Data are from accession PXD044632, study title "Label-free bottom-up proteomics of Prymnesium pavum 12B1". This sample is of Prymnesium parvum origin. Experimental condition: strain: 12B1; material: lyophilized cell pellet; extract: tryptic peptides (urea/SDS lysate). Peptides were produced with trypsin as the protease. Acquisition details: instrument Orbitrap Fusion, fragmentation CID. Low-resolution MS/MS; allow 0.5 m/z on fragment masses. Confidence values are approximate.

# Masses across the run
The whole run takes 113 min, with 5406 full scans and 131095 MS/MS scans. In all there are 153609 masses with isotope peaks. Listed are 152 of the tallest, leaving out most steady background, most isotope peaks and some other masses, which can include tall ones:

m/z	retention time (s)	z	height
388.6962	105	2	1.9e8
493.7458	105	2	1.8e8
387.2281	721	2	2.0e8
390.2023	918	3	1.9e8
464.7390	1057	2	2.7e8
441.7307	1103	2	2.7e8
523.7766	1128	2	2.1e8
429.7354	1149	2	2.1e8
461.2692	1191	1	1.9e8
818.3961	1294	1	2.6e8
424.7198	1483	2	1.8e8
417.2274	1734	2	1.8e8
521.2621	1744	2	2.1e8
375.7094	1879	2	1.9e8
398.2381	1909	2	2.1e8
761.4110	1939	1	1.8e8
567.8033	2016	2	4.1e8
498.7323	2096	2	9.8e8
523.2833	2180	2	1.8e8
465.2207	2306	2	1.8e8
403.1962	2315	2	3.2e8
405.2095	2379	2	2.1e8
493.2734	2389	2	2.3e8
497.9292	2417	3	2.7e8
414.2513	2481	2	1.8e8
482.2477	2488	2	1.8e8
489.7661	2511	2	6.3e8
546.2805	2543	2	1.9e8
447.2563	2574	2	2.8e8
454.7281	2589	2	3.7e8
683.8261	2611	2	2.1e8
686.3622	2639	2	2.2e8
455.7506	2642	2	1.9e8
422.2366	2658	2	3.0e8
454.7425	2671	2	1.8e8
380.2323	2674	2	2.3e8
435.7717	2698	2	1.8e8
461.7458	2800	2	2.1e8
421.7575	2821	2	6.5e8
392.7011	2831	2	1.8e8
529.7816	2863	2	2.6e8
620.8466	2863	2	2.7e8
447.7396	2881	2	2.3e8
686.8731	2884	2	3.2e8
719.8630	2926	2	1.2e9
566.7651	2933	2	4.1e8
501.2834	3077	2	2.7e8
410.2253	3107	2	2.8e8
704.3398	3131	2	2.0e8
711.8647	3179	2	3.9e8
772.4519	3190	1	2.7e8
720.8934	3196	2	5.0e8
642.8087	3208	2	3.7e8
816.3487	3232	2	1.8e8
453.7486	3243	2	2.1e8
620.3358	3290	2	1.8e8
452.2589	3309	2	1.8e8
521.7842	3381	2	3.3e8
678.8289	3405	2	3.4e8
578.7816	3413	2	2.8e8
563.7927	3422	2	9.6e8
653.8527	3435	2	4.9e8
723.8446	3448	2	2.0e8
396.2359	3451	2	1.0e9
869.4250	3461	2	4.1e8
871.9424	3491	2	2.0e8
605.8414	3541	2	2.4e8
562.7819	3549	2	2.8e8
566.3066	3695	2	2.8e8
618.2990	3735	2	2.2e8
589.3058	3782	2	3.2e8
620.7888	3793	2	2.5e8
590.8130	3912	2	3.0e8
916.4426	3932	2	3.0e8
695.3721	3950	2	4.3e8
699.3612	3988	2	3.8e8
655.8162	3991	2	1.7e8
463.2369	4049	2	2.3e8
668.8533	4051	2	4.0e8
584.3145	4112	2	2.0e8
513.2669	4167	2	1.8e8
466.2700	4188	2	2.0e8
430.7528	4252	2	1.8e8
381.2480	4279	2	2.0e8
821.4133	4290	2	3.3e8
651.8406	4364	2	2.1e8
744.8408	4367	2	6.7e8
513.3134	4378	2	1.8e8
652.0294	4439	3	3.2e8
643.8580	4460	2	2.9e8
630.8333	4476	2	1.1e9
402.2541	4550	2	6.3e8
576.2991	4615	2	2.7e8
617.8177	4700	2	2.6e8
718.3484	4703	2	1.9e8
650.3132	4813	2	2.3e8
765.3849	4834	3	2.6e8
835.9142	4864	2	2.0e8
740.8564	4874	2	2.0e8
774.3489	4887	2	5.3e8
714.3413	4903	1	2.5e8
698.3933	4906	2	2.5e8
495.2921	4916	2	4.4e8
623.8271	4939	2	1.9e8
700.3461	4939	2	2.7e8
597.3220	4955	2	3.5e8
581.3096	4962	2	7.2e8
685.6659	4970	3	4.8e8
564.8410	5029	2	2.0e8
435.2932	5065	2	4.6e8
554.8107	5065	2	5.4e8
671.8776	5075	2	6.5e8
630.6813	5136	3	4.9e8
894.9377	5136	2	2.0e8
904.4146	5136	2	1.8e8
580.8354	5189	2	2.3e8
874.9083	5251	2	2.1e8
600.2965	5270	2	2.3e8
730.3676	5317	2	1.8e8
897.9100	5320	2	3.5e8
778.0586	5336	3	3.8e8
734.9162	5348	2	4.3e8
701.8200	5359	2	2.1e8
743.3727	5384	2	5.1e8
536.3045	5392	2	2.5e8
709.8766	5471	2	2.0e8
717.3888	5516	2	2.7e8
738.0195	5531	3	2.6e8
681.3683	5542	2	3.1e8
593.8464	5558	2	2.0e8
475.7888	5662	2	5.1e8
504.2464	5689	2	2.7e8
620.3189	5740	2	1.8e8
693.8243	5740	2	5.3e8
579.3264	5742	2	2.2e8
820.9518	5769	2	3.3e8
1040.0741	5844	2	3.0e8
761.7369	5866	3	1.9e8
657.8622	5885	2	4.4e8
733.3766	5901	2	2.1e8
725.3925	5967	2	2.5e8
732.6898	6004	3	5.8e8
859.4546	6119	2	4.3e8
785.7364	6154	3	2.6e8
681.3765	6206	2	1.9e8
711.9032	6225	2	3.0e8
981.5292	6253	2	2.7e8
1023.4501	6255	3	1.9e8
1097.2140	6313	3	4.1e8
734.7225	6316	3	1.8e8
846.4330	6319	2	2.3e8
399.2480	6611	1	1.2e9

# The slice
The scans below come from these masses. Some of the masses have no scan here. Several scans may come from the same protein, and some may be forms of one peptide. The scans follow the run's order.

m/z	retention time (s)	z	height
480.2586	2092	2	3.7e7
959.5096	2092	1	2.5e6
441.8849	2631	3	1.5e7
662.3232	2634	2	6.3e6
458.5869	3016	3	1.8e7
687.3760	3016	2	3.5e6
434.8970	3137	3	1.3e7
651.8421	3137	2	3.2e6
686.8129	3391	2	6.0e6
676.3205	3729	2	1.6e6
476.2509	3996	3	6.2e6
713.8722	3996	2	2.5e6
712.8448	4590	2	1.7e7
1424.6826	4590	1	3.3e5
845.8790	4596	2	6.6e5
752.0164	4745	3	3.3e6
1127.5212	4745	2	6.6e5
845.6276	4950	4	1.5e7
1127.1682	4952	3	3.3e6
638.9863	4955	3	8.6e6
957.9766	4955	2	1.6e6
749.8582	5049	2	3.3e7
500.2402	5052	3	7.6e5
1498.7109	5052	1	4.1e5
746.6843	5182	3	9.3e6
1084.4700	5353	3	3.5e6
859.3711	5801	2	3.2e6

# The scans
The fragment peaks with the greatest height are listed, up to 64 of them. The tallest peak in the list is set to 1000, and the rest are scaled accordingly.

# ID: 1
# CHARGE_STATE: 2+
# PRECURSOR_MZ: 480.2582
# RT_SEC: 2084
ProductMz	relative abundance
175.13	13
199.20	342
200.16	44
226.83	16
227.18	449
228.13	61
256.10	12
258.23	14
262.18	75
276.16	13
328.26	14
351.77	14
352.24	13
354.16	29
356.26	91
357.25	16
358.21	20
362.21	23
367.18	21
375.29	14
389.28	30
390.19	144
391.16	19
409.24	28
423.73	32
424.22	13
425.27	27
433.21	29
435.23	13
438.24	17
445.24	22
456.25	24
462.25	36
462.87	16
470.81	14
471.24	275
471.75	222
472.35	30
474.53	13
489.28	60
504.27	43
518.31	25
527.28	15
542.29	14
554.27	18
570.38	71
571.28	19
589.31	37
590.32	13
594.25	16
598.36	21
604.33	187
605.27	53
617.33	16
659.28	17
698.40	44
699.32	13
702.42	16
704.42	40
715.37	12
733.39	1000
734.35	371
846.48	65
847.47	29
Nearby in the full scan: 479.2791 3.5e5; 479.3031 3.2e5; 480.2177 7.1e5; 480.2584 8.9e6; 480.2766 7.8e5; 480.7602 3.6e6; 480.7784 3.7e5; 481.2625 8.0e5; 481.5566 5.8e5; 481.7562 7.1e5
Fragment annotation:
  262.18 y2 +SR
  390.19 y3 +Q
  489.28 y4 +V
  604.33 y5 +D
  733.39 y6 +E
  367.18 y6(2+)
  846.48 y7 +L
  423.73 y7(2+)
  227.18 b2 +IL
  356.26 b3 +E
  570.38 b5 +DV
  698.40 b6 +Q
  199.20 a2
  357.25 b3 13C
  391.16 y3 13C
  571.28 b5 13C
  605.27 y5 13C
  699.32 b6 13C
  734.35 y6 13C
  847.47 y7 13C
ID: ILEDVQSR
Confidence: confident

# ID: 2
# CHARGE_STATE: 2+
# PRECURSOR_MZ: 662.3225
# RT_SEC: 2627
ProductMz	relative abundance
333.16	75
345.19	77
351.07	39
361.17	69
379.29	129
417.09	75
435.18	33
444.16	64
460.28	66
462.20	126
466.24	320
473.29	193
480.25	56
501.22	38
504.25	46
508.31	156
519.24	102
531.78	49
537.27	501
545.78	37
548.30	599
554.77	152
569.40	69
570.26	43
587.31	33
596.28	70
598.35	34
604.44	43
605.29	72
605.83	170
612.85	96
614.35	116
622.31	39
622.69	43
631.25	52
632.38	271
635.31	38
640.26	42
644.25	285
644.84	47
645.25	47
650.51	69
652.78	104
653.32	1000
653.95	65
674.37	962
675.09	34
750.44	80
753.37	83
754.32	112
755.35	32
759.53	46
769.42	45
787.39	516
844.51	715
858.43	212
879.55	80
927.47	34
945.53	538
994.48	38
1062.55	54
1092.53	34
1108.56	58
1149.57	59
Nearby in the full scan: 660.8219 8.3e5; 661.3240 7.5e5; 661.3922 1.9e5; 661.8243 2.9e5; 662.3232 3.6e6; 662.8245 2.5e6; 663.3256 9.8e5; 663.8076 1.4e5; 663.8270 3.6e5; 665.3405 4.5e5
Fragment annotation:
  466.24 y4
  674.37 y6 +HA
  844.51 y8 +GI
  945.53 y9 +T
  1108.56 y10 +Y
  554.77 y10(2+)
  480.25 b5
  858.43 b9
  1149.57 b12 +SGF
  462.20 b5-H2O
  519.24 b6-H2O
  632.38 b7-H2O
  622.31 a7
  379.29 y3 or b4
  473.29 y9(2+) or b10(2+)
  537.27 y5 or b6
  787.39 y7 or b8
  653.32 precursor-H2O(2+)
ID: GGTYTGIHASGFR
Confidence: confident

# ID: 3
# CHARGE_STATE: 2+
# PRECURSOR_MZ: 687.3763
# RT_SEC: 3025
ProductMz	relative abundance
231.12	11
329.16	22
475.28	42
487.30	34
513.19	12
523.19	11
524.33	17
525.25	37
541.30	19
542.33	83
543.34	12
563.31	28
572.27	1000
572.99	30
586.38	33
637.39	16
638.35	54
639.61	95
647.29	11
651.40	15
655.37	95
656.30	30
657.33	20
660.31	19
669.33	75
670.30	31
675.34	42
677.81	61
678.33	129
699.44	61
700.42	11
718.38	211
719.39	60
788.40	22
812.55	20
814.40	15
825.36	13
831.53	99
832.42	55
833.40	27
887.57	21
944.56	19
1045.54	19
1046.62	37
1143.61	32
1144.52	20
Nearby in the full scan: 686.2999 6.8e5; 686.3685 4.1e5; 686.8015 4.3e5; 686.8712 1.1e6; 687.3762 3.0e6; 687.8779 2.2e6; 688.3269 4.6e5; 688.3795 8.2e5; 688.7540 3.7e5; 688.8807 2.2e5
Fragment annotation:
  329.16 y3 +PGR
  487.30 y5 +GT
  586.38 y6 +V
  699.44 y7 +I
  812.55 y8 +I
  475.28 y9(2+) +H
  1046.62 y10 +P
  1143.61 y11 +P
  572.27 y11(2+)
  231.12 b2 +TE
  675.34 b6
  788.40 b7 +I
  887.57 b8 +V
  944.56 b9 +G
  1045.54 b10 +T
  678.33 precursor-H2O(2+)
  700.42 y7 13C
  1144.52 y11 13C
ID: TEPPHIIVGTPGR
Confidence: confident

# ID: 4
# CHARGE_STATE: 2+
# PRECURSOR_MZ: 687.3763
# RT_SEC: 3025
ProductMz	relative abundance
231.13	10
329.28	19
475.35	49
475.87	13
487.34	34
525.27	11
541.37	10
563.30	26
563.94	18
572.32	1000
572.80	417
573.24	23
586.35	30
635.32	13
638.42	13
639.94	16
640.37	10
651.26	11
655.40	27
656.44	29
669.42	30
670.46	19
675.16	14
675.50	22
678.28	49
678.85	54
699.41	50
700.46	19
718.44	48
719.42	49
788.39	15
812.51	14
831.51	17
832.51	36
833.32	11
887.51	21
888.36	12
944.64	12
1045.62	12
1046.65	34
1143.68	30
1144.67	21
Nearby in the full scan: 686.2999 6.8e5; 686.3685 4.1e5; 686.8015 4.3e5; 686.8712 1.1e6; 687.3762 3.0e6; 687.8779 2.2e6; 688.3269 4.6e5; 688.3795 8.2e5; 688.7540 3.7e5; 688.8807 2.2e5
The same precursor as scan 3 and at about the same time. Shared peaks include scan 3's b10, y5, y6, y7, y9(2+), y10, y11 and y11(2+).
Fragment annotation:
  487.34 y5
  586.35 y6 +V
  699.41 y7 +I
  475.35 y9(2+) +HI
  1046.65 y10 +P
  1143.68 y11 +P
  572.32 y11(2+)
  675.50 b6
  887.51 b8 +IV
  1045.62 b10 +GT
  700.46 y7 13C
  888.36 b8 13C
  1144.67 y11 13C
ID: TEPPHIIVGTPGR
Confidence: confident

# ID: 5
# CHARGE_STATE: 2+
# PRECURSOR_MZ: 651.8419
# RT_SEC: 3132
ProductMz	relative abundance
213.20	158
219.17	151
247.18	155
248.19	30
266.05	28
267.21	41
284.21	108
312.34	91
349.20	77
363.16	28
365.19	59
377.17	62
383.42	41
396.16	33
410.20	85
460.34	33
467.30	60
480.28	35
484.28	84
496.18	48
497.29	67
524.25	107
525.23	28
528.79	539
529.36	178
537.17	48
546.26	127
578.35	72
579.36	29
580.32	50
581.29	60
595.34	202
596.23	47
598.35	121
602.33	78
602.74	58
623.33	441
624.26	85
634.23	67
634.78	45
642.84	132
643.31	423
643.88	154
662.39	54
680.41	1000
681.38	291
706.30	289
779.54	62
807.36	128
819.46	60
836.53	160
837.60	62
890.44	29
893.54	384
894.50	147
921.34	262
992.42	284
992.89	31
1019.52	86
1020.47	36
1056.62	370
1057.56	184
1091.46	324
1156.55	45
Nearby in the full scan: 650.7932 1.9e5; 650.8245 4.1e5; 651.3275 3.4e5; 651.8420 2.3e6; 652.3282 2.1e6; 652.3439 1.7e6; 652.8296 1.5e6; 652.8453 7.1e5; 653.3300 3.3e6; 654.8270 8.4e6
Fragment annotation:
  284.21 y2 +HK
  484.28 y4 +AE
  680.41 y6 +PV
  779.54 y7 +V
  836.53 y8 +G
  893.54 y9 +G
  1056.62 y10 +Y
  528.79 y10(2+)
  602.33 y11(2+) +F
  247.18 b2 +VF
  410.20 b3 +Y
  524.25 b5 +GG
  623.33 b6 +V
  890.44 b9 +PVA
  1019.52 b10 +E
  1156.55 b11 +H
  267.21 y2-NH3
  396.16 y3-NH3
  662.39 y6-H2O
  219.17 a2
  595.34 a6
  643.31 precursor-H2O(2+)
  525.23 b5 13C
  624.26 b6 13C
  681.38 y6 13C
  837.60 y8 13C
  894.50 y9 13C
  1020.47 b10 13C
  1057.56 y10 13C
ID: VFYGGVPVAEHK
Confidence: confident

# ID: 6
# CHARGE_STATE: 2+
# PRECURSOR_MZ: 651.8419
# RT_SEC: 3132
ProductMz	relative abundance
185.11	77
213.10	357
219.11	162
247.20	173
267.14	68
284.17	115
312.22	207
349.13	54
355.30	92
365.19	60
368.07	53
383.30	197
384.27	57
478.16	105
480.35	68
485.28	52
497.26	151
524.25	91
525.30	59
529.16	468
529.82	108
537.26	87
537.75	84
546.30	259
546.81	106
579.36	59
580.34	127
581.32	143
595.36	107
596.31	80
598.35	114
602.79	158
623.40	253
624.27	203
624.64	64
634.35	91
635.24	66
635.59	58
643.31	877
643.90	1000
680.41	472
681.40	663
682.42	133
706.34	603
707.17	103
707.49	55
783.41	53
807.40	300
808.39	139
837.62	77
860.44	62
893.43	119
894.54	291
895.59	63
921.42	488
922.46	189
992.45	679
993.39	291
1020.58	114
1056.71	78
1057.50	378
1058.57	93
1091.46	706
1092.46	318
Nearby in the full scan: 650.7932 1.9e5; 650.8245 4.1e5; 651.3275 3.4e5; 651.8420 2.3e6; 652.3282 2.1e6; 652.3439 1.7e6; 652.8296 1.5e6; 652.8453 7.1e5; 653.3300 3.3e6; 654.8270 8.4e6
Same precursor as scan 5 and at about the same time. Recurring here: that scan's b2, b5, b6, y2, y6, y9, y10 and y10(2+).
Fragment annotation:
  284.17 y2 +HK
  680.41 y6
  893.43 y9 +GGV
  1056.71 y10 +Y
  529.16 y10(2+)
  247.20 b2 +VF
  524.25 b5 +YGG
  623.40 b6 +V
  267.14 y2-NH3
  219.11 a2
  595.36 a6
  643.31 precursor-H2O(2+)
ID: VFYGGVPVAEHK
Confidence: confident

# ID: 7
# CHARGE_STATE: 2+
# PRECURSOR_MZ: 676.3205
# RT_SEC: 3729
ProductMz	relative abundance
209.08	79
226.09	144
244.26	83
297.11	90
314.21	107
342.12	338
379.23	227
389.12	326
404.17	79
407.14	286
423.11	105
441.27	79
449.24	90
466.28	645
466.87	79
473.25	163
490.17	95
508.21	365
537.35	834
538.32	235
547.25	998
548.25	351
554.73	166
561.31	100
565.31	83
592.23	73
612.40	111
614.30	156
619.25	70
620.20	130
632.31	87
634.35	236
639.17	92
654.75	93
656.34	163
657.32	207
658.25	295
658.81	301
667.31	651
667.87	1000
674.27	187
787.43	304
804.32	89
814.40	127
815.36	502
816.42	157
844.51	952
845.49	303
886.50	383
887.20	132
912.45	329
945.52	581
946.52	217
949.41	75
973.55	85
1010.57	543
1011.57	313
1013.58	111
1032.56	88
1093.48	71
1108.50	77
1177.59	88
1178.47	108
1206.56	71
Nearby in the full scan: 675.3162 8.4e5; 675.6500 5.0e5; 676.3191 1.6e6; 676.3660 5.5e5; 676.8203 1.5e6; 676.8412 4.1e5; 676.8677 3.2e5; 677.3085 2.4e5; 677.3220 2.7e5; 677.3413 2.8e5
Compared with scan 2, the neutral mass is about 28.00 Da heavier. The peaks in common include that scan's y4, y6, y8, y9, y10 and y10(2+). Moved by the same mass: scan 2's b5 to 508.21, b9 to 886.50, b12 to 1177.59.
Fragment annotation:
  379.23 y3 +GFR
  466.28 y4 +S
  537.35 y5 +A
  674.27 y6 +H
  787.43 y7 +I
  844.51 y8 +G
  945.52 y9 +T
  473.25 y9(2+)
  1108.50 y10 +Y
  554.73 y10(2+)
  244.26 b3 +(fo)-GGT
  407.14 b4 +Y
  508.21 b5 +T
  565.31 b6 +G
  815.36 b8 +IH
  886.50 b9 +A
  973.55 b10 +S
  1177.59 b12 +GF
  449.24 y4-NH3
  656.34 y6-H2O
  657.32 y6-NH3
  226.09 b3-H2O
  389.12 b4-H2O
  490.17 b5-H2O
  547.25 b6-H2O
  667.31 precursor-H2O(2+)
  538.32 y5 13C
  548.25 b6-H2O 13C
  816.42 b8 13C
  845.49 y8 13C
  946.52 y9 13C
ID: (fo)-GGTYTGIHASGFR
Confidence: probable

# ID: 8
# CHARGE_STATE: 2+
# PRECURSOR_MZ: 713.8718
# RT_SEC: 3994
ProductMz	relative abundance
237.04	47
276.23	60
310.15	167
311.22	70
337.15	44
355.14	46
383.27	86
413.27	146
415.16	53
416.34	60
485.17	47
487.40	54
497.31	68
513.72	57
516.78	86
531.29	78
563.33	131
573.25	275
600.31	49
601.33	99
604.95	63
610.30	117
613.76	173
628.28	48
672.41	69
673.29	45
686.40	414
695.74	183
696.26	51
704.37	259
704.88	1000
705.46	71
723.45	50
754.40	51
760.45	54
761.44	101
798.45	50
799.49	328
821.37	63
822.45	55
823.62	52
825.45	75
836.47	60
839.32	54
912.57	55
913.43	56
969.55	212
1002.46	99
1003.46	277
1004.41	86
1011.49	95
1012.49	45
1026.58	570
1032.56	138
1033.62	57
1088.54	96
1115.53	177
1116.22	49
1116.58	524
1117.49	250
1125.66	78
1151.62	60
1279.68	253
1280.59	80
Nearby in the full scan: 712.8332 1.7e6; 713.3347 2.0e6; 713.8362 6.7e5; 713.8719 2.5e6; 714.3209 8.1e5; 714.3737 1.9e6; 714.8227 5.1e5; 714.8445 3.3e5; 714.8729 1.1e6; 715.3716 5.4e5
Fragment annotation:
  276.23 y2 +TR
  413.27 y3 +H
  573.25 y4 +C(cam)
  686.40 y5 +L
  799.49 y6 +I
  912.57 y7 +L
  969.55 y8 +G
  1026.58 y9 +G
  513.72 y9(2+)
  1125.66 y10 +V
  563.33 y10(2+)
  613.76 y11(2+) +T
  628.28 b7
  1151.62 b11
  1279.68 y12-H2O
  383.27 b4-H2O
  497.31 b6-H2O
  610.30 b7-H2O
  723.45 b8-H2O
  836.47 b9-H2O
  704.88 precursor-H2O(2+)
  1280.59 y12-H2O 13C
ID: EATVGGLILC(cam)HTR
Confidence: confident

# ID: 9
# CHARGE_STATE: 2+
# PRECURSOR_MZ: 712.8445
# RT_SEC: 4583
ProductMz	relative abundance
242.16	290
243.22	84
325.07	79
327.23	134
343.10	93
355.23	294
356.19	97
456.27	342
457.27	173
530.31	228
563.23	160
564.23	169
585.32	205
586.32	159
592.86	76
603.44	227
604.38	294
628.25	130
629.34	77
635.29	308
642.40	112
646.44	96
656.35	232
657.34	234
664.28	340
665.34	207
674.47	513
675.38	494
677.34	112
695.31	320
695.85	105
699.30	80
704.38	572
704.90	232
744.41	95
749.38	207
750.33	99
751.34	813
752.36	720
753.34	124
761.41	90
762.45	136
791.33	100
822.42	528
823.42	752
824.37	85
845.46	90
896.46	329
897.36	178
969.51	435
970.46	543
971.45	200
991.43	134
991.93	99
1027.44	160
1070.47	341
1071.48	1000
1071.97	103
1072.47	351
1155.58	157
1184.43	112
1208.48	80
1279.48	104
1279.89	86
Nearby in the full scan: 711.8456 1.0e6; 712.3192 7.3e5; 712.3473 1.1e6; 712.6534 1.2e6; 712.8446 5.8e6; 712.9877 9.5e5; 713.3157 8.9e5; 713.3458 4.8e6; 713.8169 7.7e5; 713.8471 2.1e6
Fragment annotation:
  563.23 y5
  664.28 y6 +T
  751.34 y7 +S
  822.42 y8 +A
  969.51 y9 +F
  1070.47 y10 +T
  242.16 b3 +GLA
  355.23 b4 +I
  456.27 b5 +T
  603.44 b6 +F
  674.47 b7 +A
  761.41 b8 +S
  585.32 b6-H2O
  656.35 b7-H2O
  327.23 a4
  646.44 a7
  356.19 b4 13C
ID: GLAITFASTDDDAK
Confidence: confident

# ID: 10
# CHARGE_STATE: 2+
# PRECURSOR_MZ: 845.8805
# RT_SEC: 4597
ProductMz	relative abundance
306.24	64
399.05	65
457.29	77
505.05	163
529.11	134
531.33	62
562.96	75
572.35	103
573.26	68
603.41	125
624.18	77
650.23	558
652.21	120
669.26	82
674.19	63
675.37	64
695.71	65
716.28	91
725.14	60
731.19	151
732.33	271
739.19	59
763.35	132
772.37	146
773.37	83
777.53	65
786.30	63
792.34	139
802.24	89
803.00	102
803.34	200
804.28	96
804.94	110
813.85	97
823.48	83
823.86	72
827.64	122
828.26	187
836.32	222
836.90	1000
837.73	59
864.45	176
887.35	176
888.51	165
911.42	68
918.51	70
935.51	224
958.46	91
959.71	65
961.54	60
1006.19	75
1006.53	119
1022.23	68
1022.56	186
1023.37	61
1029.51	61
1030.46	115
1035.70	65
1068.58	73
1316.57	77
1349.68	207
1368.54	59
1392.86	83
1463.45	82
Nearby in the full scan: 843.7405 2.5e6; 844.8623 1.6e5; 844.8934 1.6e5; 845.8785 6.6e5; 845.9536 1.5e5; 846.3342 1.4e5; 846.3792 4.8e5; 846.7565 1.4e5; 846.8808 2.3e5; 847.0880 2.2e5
Fragment annotation:
  306.24 y2 +MR
  650.23 y5 +SQE
  763.35 y6 +L
  864.45 y7 +T
  935.51 y8 +A
  1022.56 y9 +S
  1316.57 y11 +M(ox)F
  732.33 y12(2+) +M(ox)
  669.26 b5
  918.51 y8-NH3
  652.21 b5-NH3
  739.19 b6-NH3
  911.42 b8-NH3
  1368.54 b12-NH3
  836.90 precursor-H2O(2+)
  1023.37 y9 13C
ID: QVM(ox)M(ox)FSATLSQEMR
Confidence: confident

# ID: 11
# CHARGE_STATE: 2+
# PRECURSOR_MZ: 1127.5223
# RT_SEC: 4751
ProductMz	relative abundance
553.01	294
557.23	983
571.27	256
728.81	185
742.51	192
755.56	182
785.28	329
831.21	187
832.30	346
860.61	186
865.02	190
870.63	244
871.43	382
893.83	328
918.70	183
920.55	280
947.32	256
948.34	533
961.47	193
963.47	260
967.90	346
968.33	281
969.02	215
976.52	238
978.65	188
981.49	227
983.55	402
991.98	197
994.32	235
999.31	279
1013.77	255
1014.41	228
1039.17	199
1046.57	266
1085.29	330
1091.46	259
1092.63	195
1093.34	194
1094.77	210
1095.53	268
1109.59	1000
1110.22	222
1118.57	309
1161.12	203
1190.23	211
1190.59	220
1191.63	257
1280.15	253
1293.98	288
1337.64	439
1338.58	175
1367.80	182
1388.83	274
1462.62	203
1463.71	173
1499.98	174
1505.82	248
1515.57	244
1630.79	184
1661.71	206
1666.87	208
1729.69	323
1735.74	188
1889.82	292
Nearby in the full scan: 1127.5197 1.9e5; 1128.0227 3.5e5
Fragment annotation:
  978.65 y8
  1093.34 y9 +D
  1190.59 y10 +P
  1337.64 y11 +M(ox)
  1729.69 y14 +NYD
  1666.87 b15
  571.27 y4-NH3
  961.47 y8-NH3
  785.28 b7-NH3
  1046.57 b9-H2O
  1118.57 precursor-H2O(2+)
  1338.58 y11 13C
ID: VNIVVNYDM(ox)PDSSDTYLHR
Confidence: probable

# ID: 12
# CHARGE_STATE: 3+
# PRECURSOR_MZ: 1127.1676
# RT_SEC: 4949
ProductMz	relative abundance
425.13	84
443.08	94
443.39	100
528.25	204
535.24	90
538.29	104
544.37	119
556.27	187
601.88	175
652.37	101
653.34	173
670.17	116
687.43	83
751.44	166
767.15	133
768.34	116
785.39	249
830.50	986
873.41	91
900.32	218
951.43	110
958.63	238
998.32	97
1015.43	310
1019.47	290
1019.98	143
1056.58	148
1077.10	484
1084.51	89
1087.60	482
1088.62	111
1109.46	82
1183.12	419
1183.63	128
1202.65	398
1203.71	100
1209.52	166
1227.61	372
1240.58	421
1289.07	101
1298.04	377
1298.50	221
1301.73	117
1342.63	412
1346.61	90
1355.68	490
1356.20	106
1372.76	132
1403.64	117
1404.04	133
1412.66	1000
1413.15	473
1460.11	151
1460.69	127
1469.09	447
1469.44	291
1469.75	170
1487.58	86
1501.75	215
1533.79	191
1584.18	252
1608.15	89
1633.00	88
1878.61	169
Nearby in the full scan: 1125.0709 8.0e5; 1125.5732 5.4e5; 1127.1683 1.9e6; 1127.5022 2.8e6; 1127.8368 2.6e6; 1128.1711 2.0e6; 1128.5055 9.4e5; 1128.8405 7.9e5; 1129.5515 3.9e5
Fragment annotation:
  830.50 y7
  958.63 y8 +K
  1087.60 y9 +E
  544.37 y9(2+)
  1202.65 y10 +D
  601.88 y10(2+)
  1301.73 y11 +V
  1372.76 y12 +A
  1501.75 y13 +E
  1019.47 y17(2+)
  1077.10 y18(2+) +D
  1183.12 y20(2+) +LV
  1240.58 y21(2+) +D
  1298.04 y22(2+) +D
  1355.68 y23(2+) +D
  1412.66 y24(2+) +N
  1469.09 y25(2+) +L
  1533.79 y26(2+) +E
  1584.18 y27(2+) +T
  1056.58 y27(3+)
  443.08 b4
  556.27 b5 +L
  785.39 b7 +ND
  900.32 b8 +D
  1015.43 b9 +D
  1227.61 b11 +LV
  1342.63 b12 +D
  1346.61 y23-H2O(2+)
  1403.64 y24-H2O(2+)
  1633.00 y28-H2O(2+)
  425.13 b4-H2O
  538.29 b5-H2O
  652.37 b6-H2O
  653.34 b6-NH3
  1209.52 b11-H2O
  751.44 y13(2+) or y19(3+)
  873.41 y15(2+) or b15-H2O(2+)
  1487.58 b13-H2O or b26-H2O(2+)
  1088.62 y9 13C
  1203.71 y10 13C
ID: PDTELNDDDLVDYEEDEAVDEKPSEEIKK
Confidence: confident

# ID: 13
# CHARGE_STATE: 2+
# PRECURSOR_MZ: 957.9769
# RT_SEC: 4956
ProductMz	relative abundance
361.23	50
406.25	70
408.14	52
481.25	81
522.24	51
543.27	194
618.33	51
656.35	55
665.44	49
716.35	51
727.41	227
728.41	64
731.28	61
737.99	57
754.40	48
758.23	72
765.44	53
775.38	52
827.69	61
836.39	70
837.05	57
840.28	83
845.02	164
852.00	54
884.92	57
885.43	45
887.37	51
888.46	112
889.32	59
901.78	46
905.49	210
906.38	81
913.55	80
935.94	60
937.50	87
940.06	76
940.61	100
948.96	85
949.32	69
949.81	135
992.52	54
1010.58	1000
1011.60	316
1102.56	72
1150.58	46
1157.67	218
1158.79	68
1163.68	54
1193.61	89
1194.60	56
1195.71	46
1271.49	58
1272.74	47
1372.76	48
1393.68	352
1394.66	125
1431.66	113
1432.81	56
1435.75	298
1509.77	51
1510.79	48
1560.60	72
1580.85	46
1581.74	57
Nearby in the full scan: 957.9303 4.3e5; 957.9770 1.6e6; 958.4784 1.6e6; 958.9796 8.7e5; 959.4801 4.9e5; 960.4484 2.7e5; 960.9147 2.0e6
Fragment annotation:
  406.25 y4
  543.27 y5 +H
  656.35 y6 +I
  727.41 y7 +A
  913.55 y9 +SV
  1010.58 y10 +P
  1157.67 y11 +F
  1431.66 y13 +C(cam)N
  716.35 y13(2+)
  845.02 y15(2+) +QE
  758.23 b6
  905.49 b7 +F
  1372.76 b12
  1509.77 b13 +H
  1580.85 b14 +A
  992.52 y10-H2O
  887.37 b7-H2O
  888.46 b7-NH3
  948.96 precursor-H2O(2+)
  949.81 precursor-NH3(2+)
  728.41 y7 13C
  889.32 b7-NH3 13C
  906.38 b7 13C
  1011.60 y10 13C
  1158.79 y11 13C
  1432.81 y13 13C
  1510.79 b13 13C
ID: LLQEC(cam)NFPSVAIHAGMK
Confidence: confident

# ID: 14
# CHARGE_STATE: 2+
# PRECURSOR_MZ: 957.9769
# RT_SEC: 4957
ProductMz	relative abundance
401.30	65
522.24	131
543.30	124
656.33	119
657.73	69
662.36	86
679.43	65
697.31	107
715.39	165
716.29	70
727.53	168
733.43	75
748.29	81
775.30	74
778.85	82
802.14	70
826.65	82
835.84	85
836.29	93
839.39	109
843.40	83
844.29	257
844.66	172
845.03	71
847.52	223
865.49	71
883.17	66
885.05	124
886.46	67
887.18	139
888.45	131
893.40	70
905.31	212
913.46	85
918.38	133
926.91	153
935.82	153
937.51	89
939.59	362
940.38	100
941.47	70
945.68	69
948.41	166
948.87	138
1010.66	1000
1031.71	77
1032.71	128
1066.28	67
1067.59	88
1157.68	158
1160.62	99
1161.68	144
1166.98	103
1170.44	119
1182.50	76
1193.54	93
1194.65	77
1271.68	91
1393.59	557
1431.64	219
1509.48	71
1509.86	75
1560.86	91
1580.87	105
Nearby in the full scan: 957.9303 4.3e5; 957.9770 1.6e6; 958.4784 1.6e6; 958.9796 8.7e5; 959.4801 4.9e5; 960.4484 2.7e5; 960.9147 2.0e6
The same precursor as scan 13 and at about the same time. The peaks in common include that scan's y5, y6, y7, y9, y10, y11, y13 and y15(2+).
Fragment annotation:
  543.30 y5
  656.33 y6 +I
  727.53 y7 +A
  826.65 y8 +V
  913.46 y9 +S
  1010.66 y10 +P
  1157.68 y11 +F
  1271.68 y12 +N
  1431.64 y13 +C(cam)
  1560.86 y14 +E
  845.03 y15(2+) +Q
  905.31 b7
  1509.86 b13
  1580.87 b14 +A
  885.05 b16(2+) +GM
  888.45 b7-NH3
  1170.44 b10-H2O
  1160.62 a10
  948.87 precursor-H2O(2+)
ID: LLQEC(cam)NFPSVAIHAGMK
Confidence: confident

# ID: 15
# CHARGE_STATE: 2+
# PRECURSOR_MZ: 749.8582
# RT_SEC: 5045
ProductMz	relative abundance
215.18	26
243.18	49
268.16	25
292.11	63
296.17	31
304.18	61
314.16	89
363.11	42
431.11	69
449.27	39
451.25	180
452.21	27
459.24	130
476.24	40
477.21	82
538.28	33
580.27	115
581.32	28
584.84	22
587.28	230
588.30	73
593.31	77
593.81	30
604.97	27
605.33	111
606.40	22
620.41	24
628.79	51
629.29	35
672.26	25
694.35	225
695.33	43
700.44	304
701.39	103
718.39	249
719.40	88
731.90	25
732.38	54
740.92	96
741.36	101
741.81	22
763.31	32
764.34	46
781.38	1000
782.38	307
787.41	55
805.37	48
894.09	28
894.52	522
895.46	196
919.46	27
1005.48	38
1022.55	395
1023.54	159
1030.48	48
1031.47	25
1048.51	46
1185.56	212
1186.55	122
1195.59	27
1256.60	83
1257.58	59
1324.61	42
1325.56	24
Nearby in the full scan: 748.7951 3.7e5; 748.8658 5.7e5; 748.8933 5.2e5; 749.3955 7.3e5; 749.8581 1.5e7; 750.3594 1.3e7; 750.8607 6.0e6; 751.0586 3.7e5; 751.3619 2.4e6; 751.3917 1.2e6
Fragment annotation:
  304.18 y2 +ER
  451.25 y3 +F
  580.27 y4 +E
  694.35 y5 +N
  781.38 y6 +S
  894.52 y7 +I
  1022.55 y8 +Q
  1185.56 y9 +Y
  593.31 y9(2+)
  1256.60 y10 +A
  628.79 y10(2+)
  243.18 b2 +EL
  314.16 b3 +A
  477.21 b4 +Y
  605.33 b5 +Q
  718.39 b6 +I
  805.37 b7 +S
  919.46 b8 +N
  1048.51 b9 +E
  1195.59 b10 +F
  1324.61 b11 +E
  763.31 y6-H2O
  764.34 y6-NH3
  1005.48 y8-NH3
  296.17 b3-H2O
  459.24 b4-H2O
  587.28 b5-H2O
  700.44 b6-H2O
  787.41 b7-H2O
  1030.48 b9-H2O
  215.18 a2
  449.27 a4
  740.92 precursor-H2O(2+)
  452.21 y3 13C
  581.32 y4 13C
  606.40 b5 13C
  695.33 y5 13C
  719.40 b6 13C
  782.38 y6 13C
  895.46 y7 13C
  1023.54 y8 13C
  1186.55 y9 13C
  1257.58 y10 13C
  1325.56 b11 13C
ID: ELAYQISNEFER
Confidence: confident

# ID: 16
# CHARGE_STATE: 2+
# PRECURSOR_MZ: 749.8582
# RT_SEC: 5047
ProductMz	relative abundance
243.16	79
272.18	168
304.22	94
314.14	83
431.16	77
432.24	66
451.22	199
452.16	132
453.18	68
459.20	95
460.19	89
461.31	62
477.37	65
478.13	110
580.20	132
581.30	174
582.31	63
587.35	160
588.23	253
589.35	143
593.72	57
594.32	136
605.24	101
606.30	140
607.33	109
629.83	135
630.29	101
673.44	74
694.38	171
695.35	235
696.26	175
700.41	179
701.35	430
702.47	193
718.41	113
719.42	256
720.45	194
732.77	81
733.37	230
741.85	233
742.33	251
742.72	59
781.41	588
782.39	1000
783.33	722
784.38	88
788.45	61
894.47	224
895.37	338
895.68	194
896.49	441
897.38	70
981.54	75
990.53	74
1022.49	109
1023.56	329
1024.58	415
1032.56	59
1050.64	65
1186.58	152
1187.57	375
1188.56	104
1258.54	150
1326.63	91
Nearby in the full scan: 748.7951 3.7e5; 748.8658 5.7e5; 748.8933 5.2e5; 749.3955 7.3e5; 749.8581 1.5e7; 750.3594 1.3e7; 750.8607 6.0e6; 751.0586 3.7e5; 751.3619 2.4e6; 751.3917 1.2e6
The same precursor as scan 15 and at about the same time. Shared peaks include that scan's y2, y3, y4, y5, y6, y7, y8 and y9(2+).
Fragment annotation:
  304.22 y2 +ER
  451.22 y3 +F
  580.20 y4 +E
  694.38 y5 +N
  781.41 y6 +S
  894.47 y7 +I
  1022.49 y8 +Q
  593.72 y9(2+) +Y
  243.16 b2 +EL
  314.14 b3 +A
  477.37 b4 +Y
  605.24 b5 +Q
  718.41 b6 +I
  459.20 b4-H2O
  587.35 b5-H2O
  588.23 b5-NH3
  700.41 b6-H2O
  701.35 b6-NH3
  788.45 b7-NH3
  702.47 b6-NH3 13C
ID: ELAYQISNEFER
Confidence: confident

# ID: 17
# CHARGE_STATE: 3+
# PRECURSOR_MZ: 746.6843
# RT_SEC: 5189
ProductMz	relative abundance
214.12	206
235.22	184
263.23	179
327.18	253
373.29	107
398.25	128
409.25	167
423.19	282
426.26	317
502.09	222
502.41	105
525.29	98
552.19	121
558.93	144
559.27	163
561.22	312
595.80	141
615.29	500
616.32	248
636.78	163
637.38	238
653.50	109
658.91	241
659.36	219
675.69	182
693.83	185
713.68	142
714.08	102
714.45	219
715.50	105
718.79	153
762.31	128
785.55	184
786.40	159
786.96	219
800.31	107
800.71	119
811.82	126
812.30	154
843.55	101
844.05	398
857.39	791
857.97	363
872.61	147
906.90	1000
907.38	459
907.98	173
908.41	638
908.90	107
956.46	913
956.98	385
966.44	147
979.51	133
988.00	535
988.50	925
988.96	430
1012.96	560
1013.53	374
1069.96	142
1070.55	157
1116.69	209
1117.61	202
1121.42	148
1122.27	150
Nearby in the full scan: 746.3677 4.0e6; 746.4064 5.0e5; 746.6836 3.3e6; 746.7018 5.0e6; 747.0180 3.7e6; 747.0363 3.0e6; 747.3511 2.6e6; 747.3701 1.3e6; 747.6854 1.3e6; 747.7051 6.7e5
Fragment annotation:
  595.80 y10(2+)
  718.79 y12(2+) +DM
  800.71 y13(2+) +Y
  857.39 y14(2+) +N
  906.90 y15(2+) +V
  956.46 y16(2+) +V
  1012.96 y17(2+) +I
  1069.96 y18(2+) +N
  214.12 b2 +VN
  327.18 b3 +I
  426.26 b4 +V
  525.29 b5 +V
  409.25 b4-NH3
ID: VNIVVNYDMPDSSDTYLHR
Confidence: probable

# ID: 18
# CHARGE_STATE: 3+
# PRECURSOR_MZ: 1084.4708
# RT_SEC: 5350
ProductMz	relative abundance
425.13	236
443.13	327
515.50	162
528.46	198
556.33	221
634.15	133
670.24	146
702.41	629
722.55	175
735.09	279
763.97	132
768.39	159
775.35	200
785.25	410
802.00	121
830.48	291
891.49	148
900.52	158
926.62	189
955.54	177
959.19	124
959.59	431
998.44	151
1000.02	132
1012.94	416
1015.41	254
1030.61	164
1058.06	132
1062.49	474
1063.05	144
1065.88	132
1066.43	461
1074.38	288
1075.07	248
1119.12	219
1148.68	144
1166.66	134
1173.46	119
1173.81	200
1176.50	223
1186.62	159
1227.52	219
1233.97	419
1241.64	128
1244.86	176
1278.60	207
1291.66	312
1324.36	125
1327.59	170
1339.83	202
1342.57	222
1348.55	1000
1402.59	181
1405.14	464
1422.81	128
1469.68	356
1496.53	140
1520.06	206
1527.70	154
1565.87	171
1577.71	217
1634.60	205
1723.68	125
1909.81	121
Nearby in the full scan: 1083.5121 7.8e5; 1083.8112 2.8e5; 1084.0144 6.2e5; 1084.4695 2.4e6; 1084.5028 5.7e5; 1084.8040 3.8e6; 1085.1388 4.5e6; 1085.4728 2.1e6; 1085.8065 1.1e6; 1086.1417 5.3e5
Relative to scan 12, this peptide measures about 128.09 Da lighter. Shared peaks include that scan's b4, b5, b7, b9, b11 and b12. Shifted by that mass, divided by the ion's charge: that scan's y7 to 702.41 (y6 here), y8 to 830.48 (y7 here), y9 to 959.59 (y8 here), y11 to 1173.46 (y10 here), y17(2+) to 955.54 (y16(2+) here).
Fragment annotation:
  702.41 y6
  830.48 y7 +K
  959.59 y8 +E
  1173.46 y10 +VD
  1909.81 y16
  955.54 y16(2+)
  1012.94 y17(2+) +D
  1062.49 y18(2+) +V
  1119.12 y19(2+) +L
  1176.50 y20(2+) +D
  1233.97 y21(2+) +D
  1291.66 y22(2+) +D
  1348.55 y23(2+) +N
  1405.14 y24(2+) +L
  1469.68 y25(2+) +E
  1520.06 y26(2+) +T
  1577.71 y27(2+) +D
  443.13 b4
  556.33 b5 +L
  670.24 b6 +N
  785.25 b7 +D
  1015.41 b9 +DD
  1227.52 b11 +LV
  1342.57 b12 +D
  1634.60 b14 +YE
  1324.36 b23(2+)
  1496.53 b26(2+) +SEE
  1339.83 y23-H2O(2+)
  425.13 b4-H2O
  768.39 b7-NH3
  998.44 b9-NH3
ID: PDTELNDDDLVDYEEDEAVDEKPSEEIK
Confidence: confident

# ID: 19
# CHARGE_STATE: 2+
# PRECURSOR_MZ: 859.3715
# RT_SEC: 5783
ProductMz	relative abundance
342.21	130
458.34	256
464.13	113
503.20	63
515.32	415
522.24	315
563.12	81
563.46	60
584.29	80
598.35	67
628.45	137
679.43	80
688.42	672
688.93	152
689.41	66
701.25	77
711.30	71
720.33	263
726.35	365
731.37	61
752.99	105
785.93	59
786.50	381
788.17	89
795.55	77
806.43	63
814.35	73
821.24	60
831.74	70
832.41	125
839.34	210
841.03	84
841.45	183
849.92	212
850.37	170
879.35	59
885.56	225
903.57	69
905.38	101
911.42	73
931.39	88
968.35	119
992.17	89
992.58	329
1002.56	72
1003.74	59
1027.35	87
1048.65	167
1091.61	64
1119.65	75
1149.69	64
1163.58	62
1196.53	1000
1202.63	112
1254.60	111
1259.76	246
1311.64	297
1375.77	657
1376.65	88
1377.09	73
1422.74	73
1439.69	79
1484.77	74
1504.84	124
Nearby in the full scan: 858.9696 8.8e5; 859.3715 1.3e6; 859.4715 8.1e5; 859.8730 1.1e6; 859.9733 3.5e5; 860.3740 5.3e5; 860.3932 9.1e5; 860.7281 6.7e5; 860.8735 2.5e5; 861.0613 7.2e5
Fragment annotation:
  464.13 y4
  563.12 y5 +V
  726.35 y6 +Y
  839.34 y7 +I
  968.35 y8 +E
  1196.53 y10 +PM
  1311.64 y11 +D
  1439.69 y12 +Q
  720.33 y12(2+)
  785.93 y13(2+) +M
  522.24 b4
  879.35 b7 +PME
  992.58 b8 +I
  1254.60 b10 +YV
  1484.77 b12 +DD
  1422.74 y12-NH3
  711.30 y12-H2O(2+)
  850.37 precursor-H2O(2+)
ID: FMQDPMEIYVDDSK
Confidence: confident

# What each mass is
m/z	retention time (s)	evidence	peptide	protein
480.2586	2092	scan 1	ILEDVQSR	RNA helicase (A0AB34J456)
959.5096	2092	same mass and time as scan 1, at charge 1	ILEDVQSR	RNA helicase (A0AB34J456)
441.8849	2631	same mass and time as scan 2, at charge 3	GGTYTGIHASGFR	RNA helicase (A0AB34J456)
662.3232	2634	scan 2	GGTYTGIHASGFR	RNA helicase (A0AB34J456)
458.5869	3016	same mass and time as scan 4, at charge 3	TEPPHIIVGTPGR	RNA helicase (A0AB34J456)
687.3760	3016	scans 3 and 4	TEPPHIIVGTPGR	RNA helicase (A0AB34J456)
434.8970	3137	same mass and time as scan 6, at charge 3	VFYGGVPVAEHK	RNA helicase (A0AB34J456)
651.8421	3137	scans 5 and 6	VFYGGVPVAEHK	RNA helicase (A0AB34J456)
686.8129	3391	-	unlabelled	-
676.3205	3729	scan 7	(fo)-GGTYTGIHASGFR	RNA helicase (A0AB34J456)
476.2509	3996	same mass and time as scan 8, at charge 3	EATVGGLILC(cam)HTR	RNA helicase (A0AB34J456)
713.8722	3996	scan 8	EATVGGLILC(cam)HTR	RNA helicase (A0AB34J456)
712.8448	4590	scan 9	GLAITFASTDDDAK	RNA helicase (A0AB34J456)
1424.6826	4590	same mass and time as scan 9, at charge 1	GLAITFASTDDDAK	RNA helicase (A0AB34J456)
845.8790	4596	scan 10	QVM(ox)M(ox)FSATLSQEMR	RNA helicase (A0AB34J456)
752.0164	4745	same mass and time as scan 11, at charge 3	VNIVVNYDM(ox)PDSSDTYLHR	RNA helicase (A0AB34J456)
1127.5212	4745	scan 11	VNIVVNYDM(ox)PDSSDTYLHR	RNA helicase (A0AB34J456)
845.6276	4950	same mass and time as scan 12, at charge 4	PDTELNDDDLVDYEEDEAVDEKPSEEIKK	RNA helicase (A0AB34J456)
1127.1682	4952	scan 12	PDTELNDDDLVDYEEDEAVDEKPSEEIKK	RNA helicase (A0AB34J456)
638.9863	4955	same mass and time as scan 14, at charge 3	LLQEC(cam)NFPSVAIHAGMK	RNA helicase (A0AB34J456)
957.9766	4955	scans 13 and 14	LLQEC(cam)NFPSVAIHAGMK	RNA helicase (A0AB34J456)
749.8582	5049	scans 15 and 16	ELAYQISNEFER	RNA helicase (A0AB34J456)
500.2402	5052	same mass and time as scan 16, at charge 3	ELAYQISNEFER	RNA helicase (A0AB34J456)
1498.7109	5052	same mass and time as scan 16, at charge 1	ELAYQISNEFER	RNA helicase (A0AB34J456)
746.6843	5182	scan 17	VNIVVNYDMPDSSDTYLHR	RNA helicase (A0AB34J456)
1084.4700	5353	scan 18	PDTELNDDDLVDYEEDEAVDEKPSEEIK	RNA helicase (A0AB34J456)
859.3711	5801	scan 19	FMQDPMEIYVDDSK	RNA helicase (A0AB34J456)

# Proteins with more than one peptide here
- Scans 1, 2, 3, 4, 5, 6, 7, 8, 9, 10, 11, 12, 13, 14, 15, 16, 17, 18 and 19: 13 peptides of RNA helicase (AB1Y20_005435, A0AB34J456). These scans cover residues 2-43, 106-130, 142-153, 158-170, 218-231, 237-250, 300-316, 350-368 and 379-400 of its 420 residues.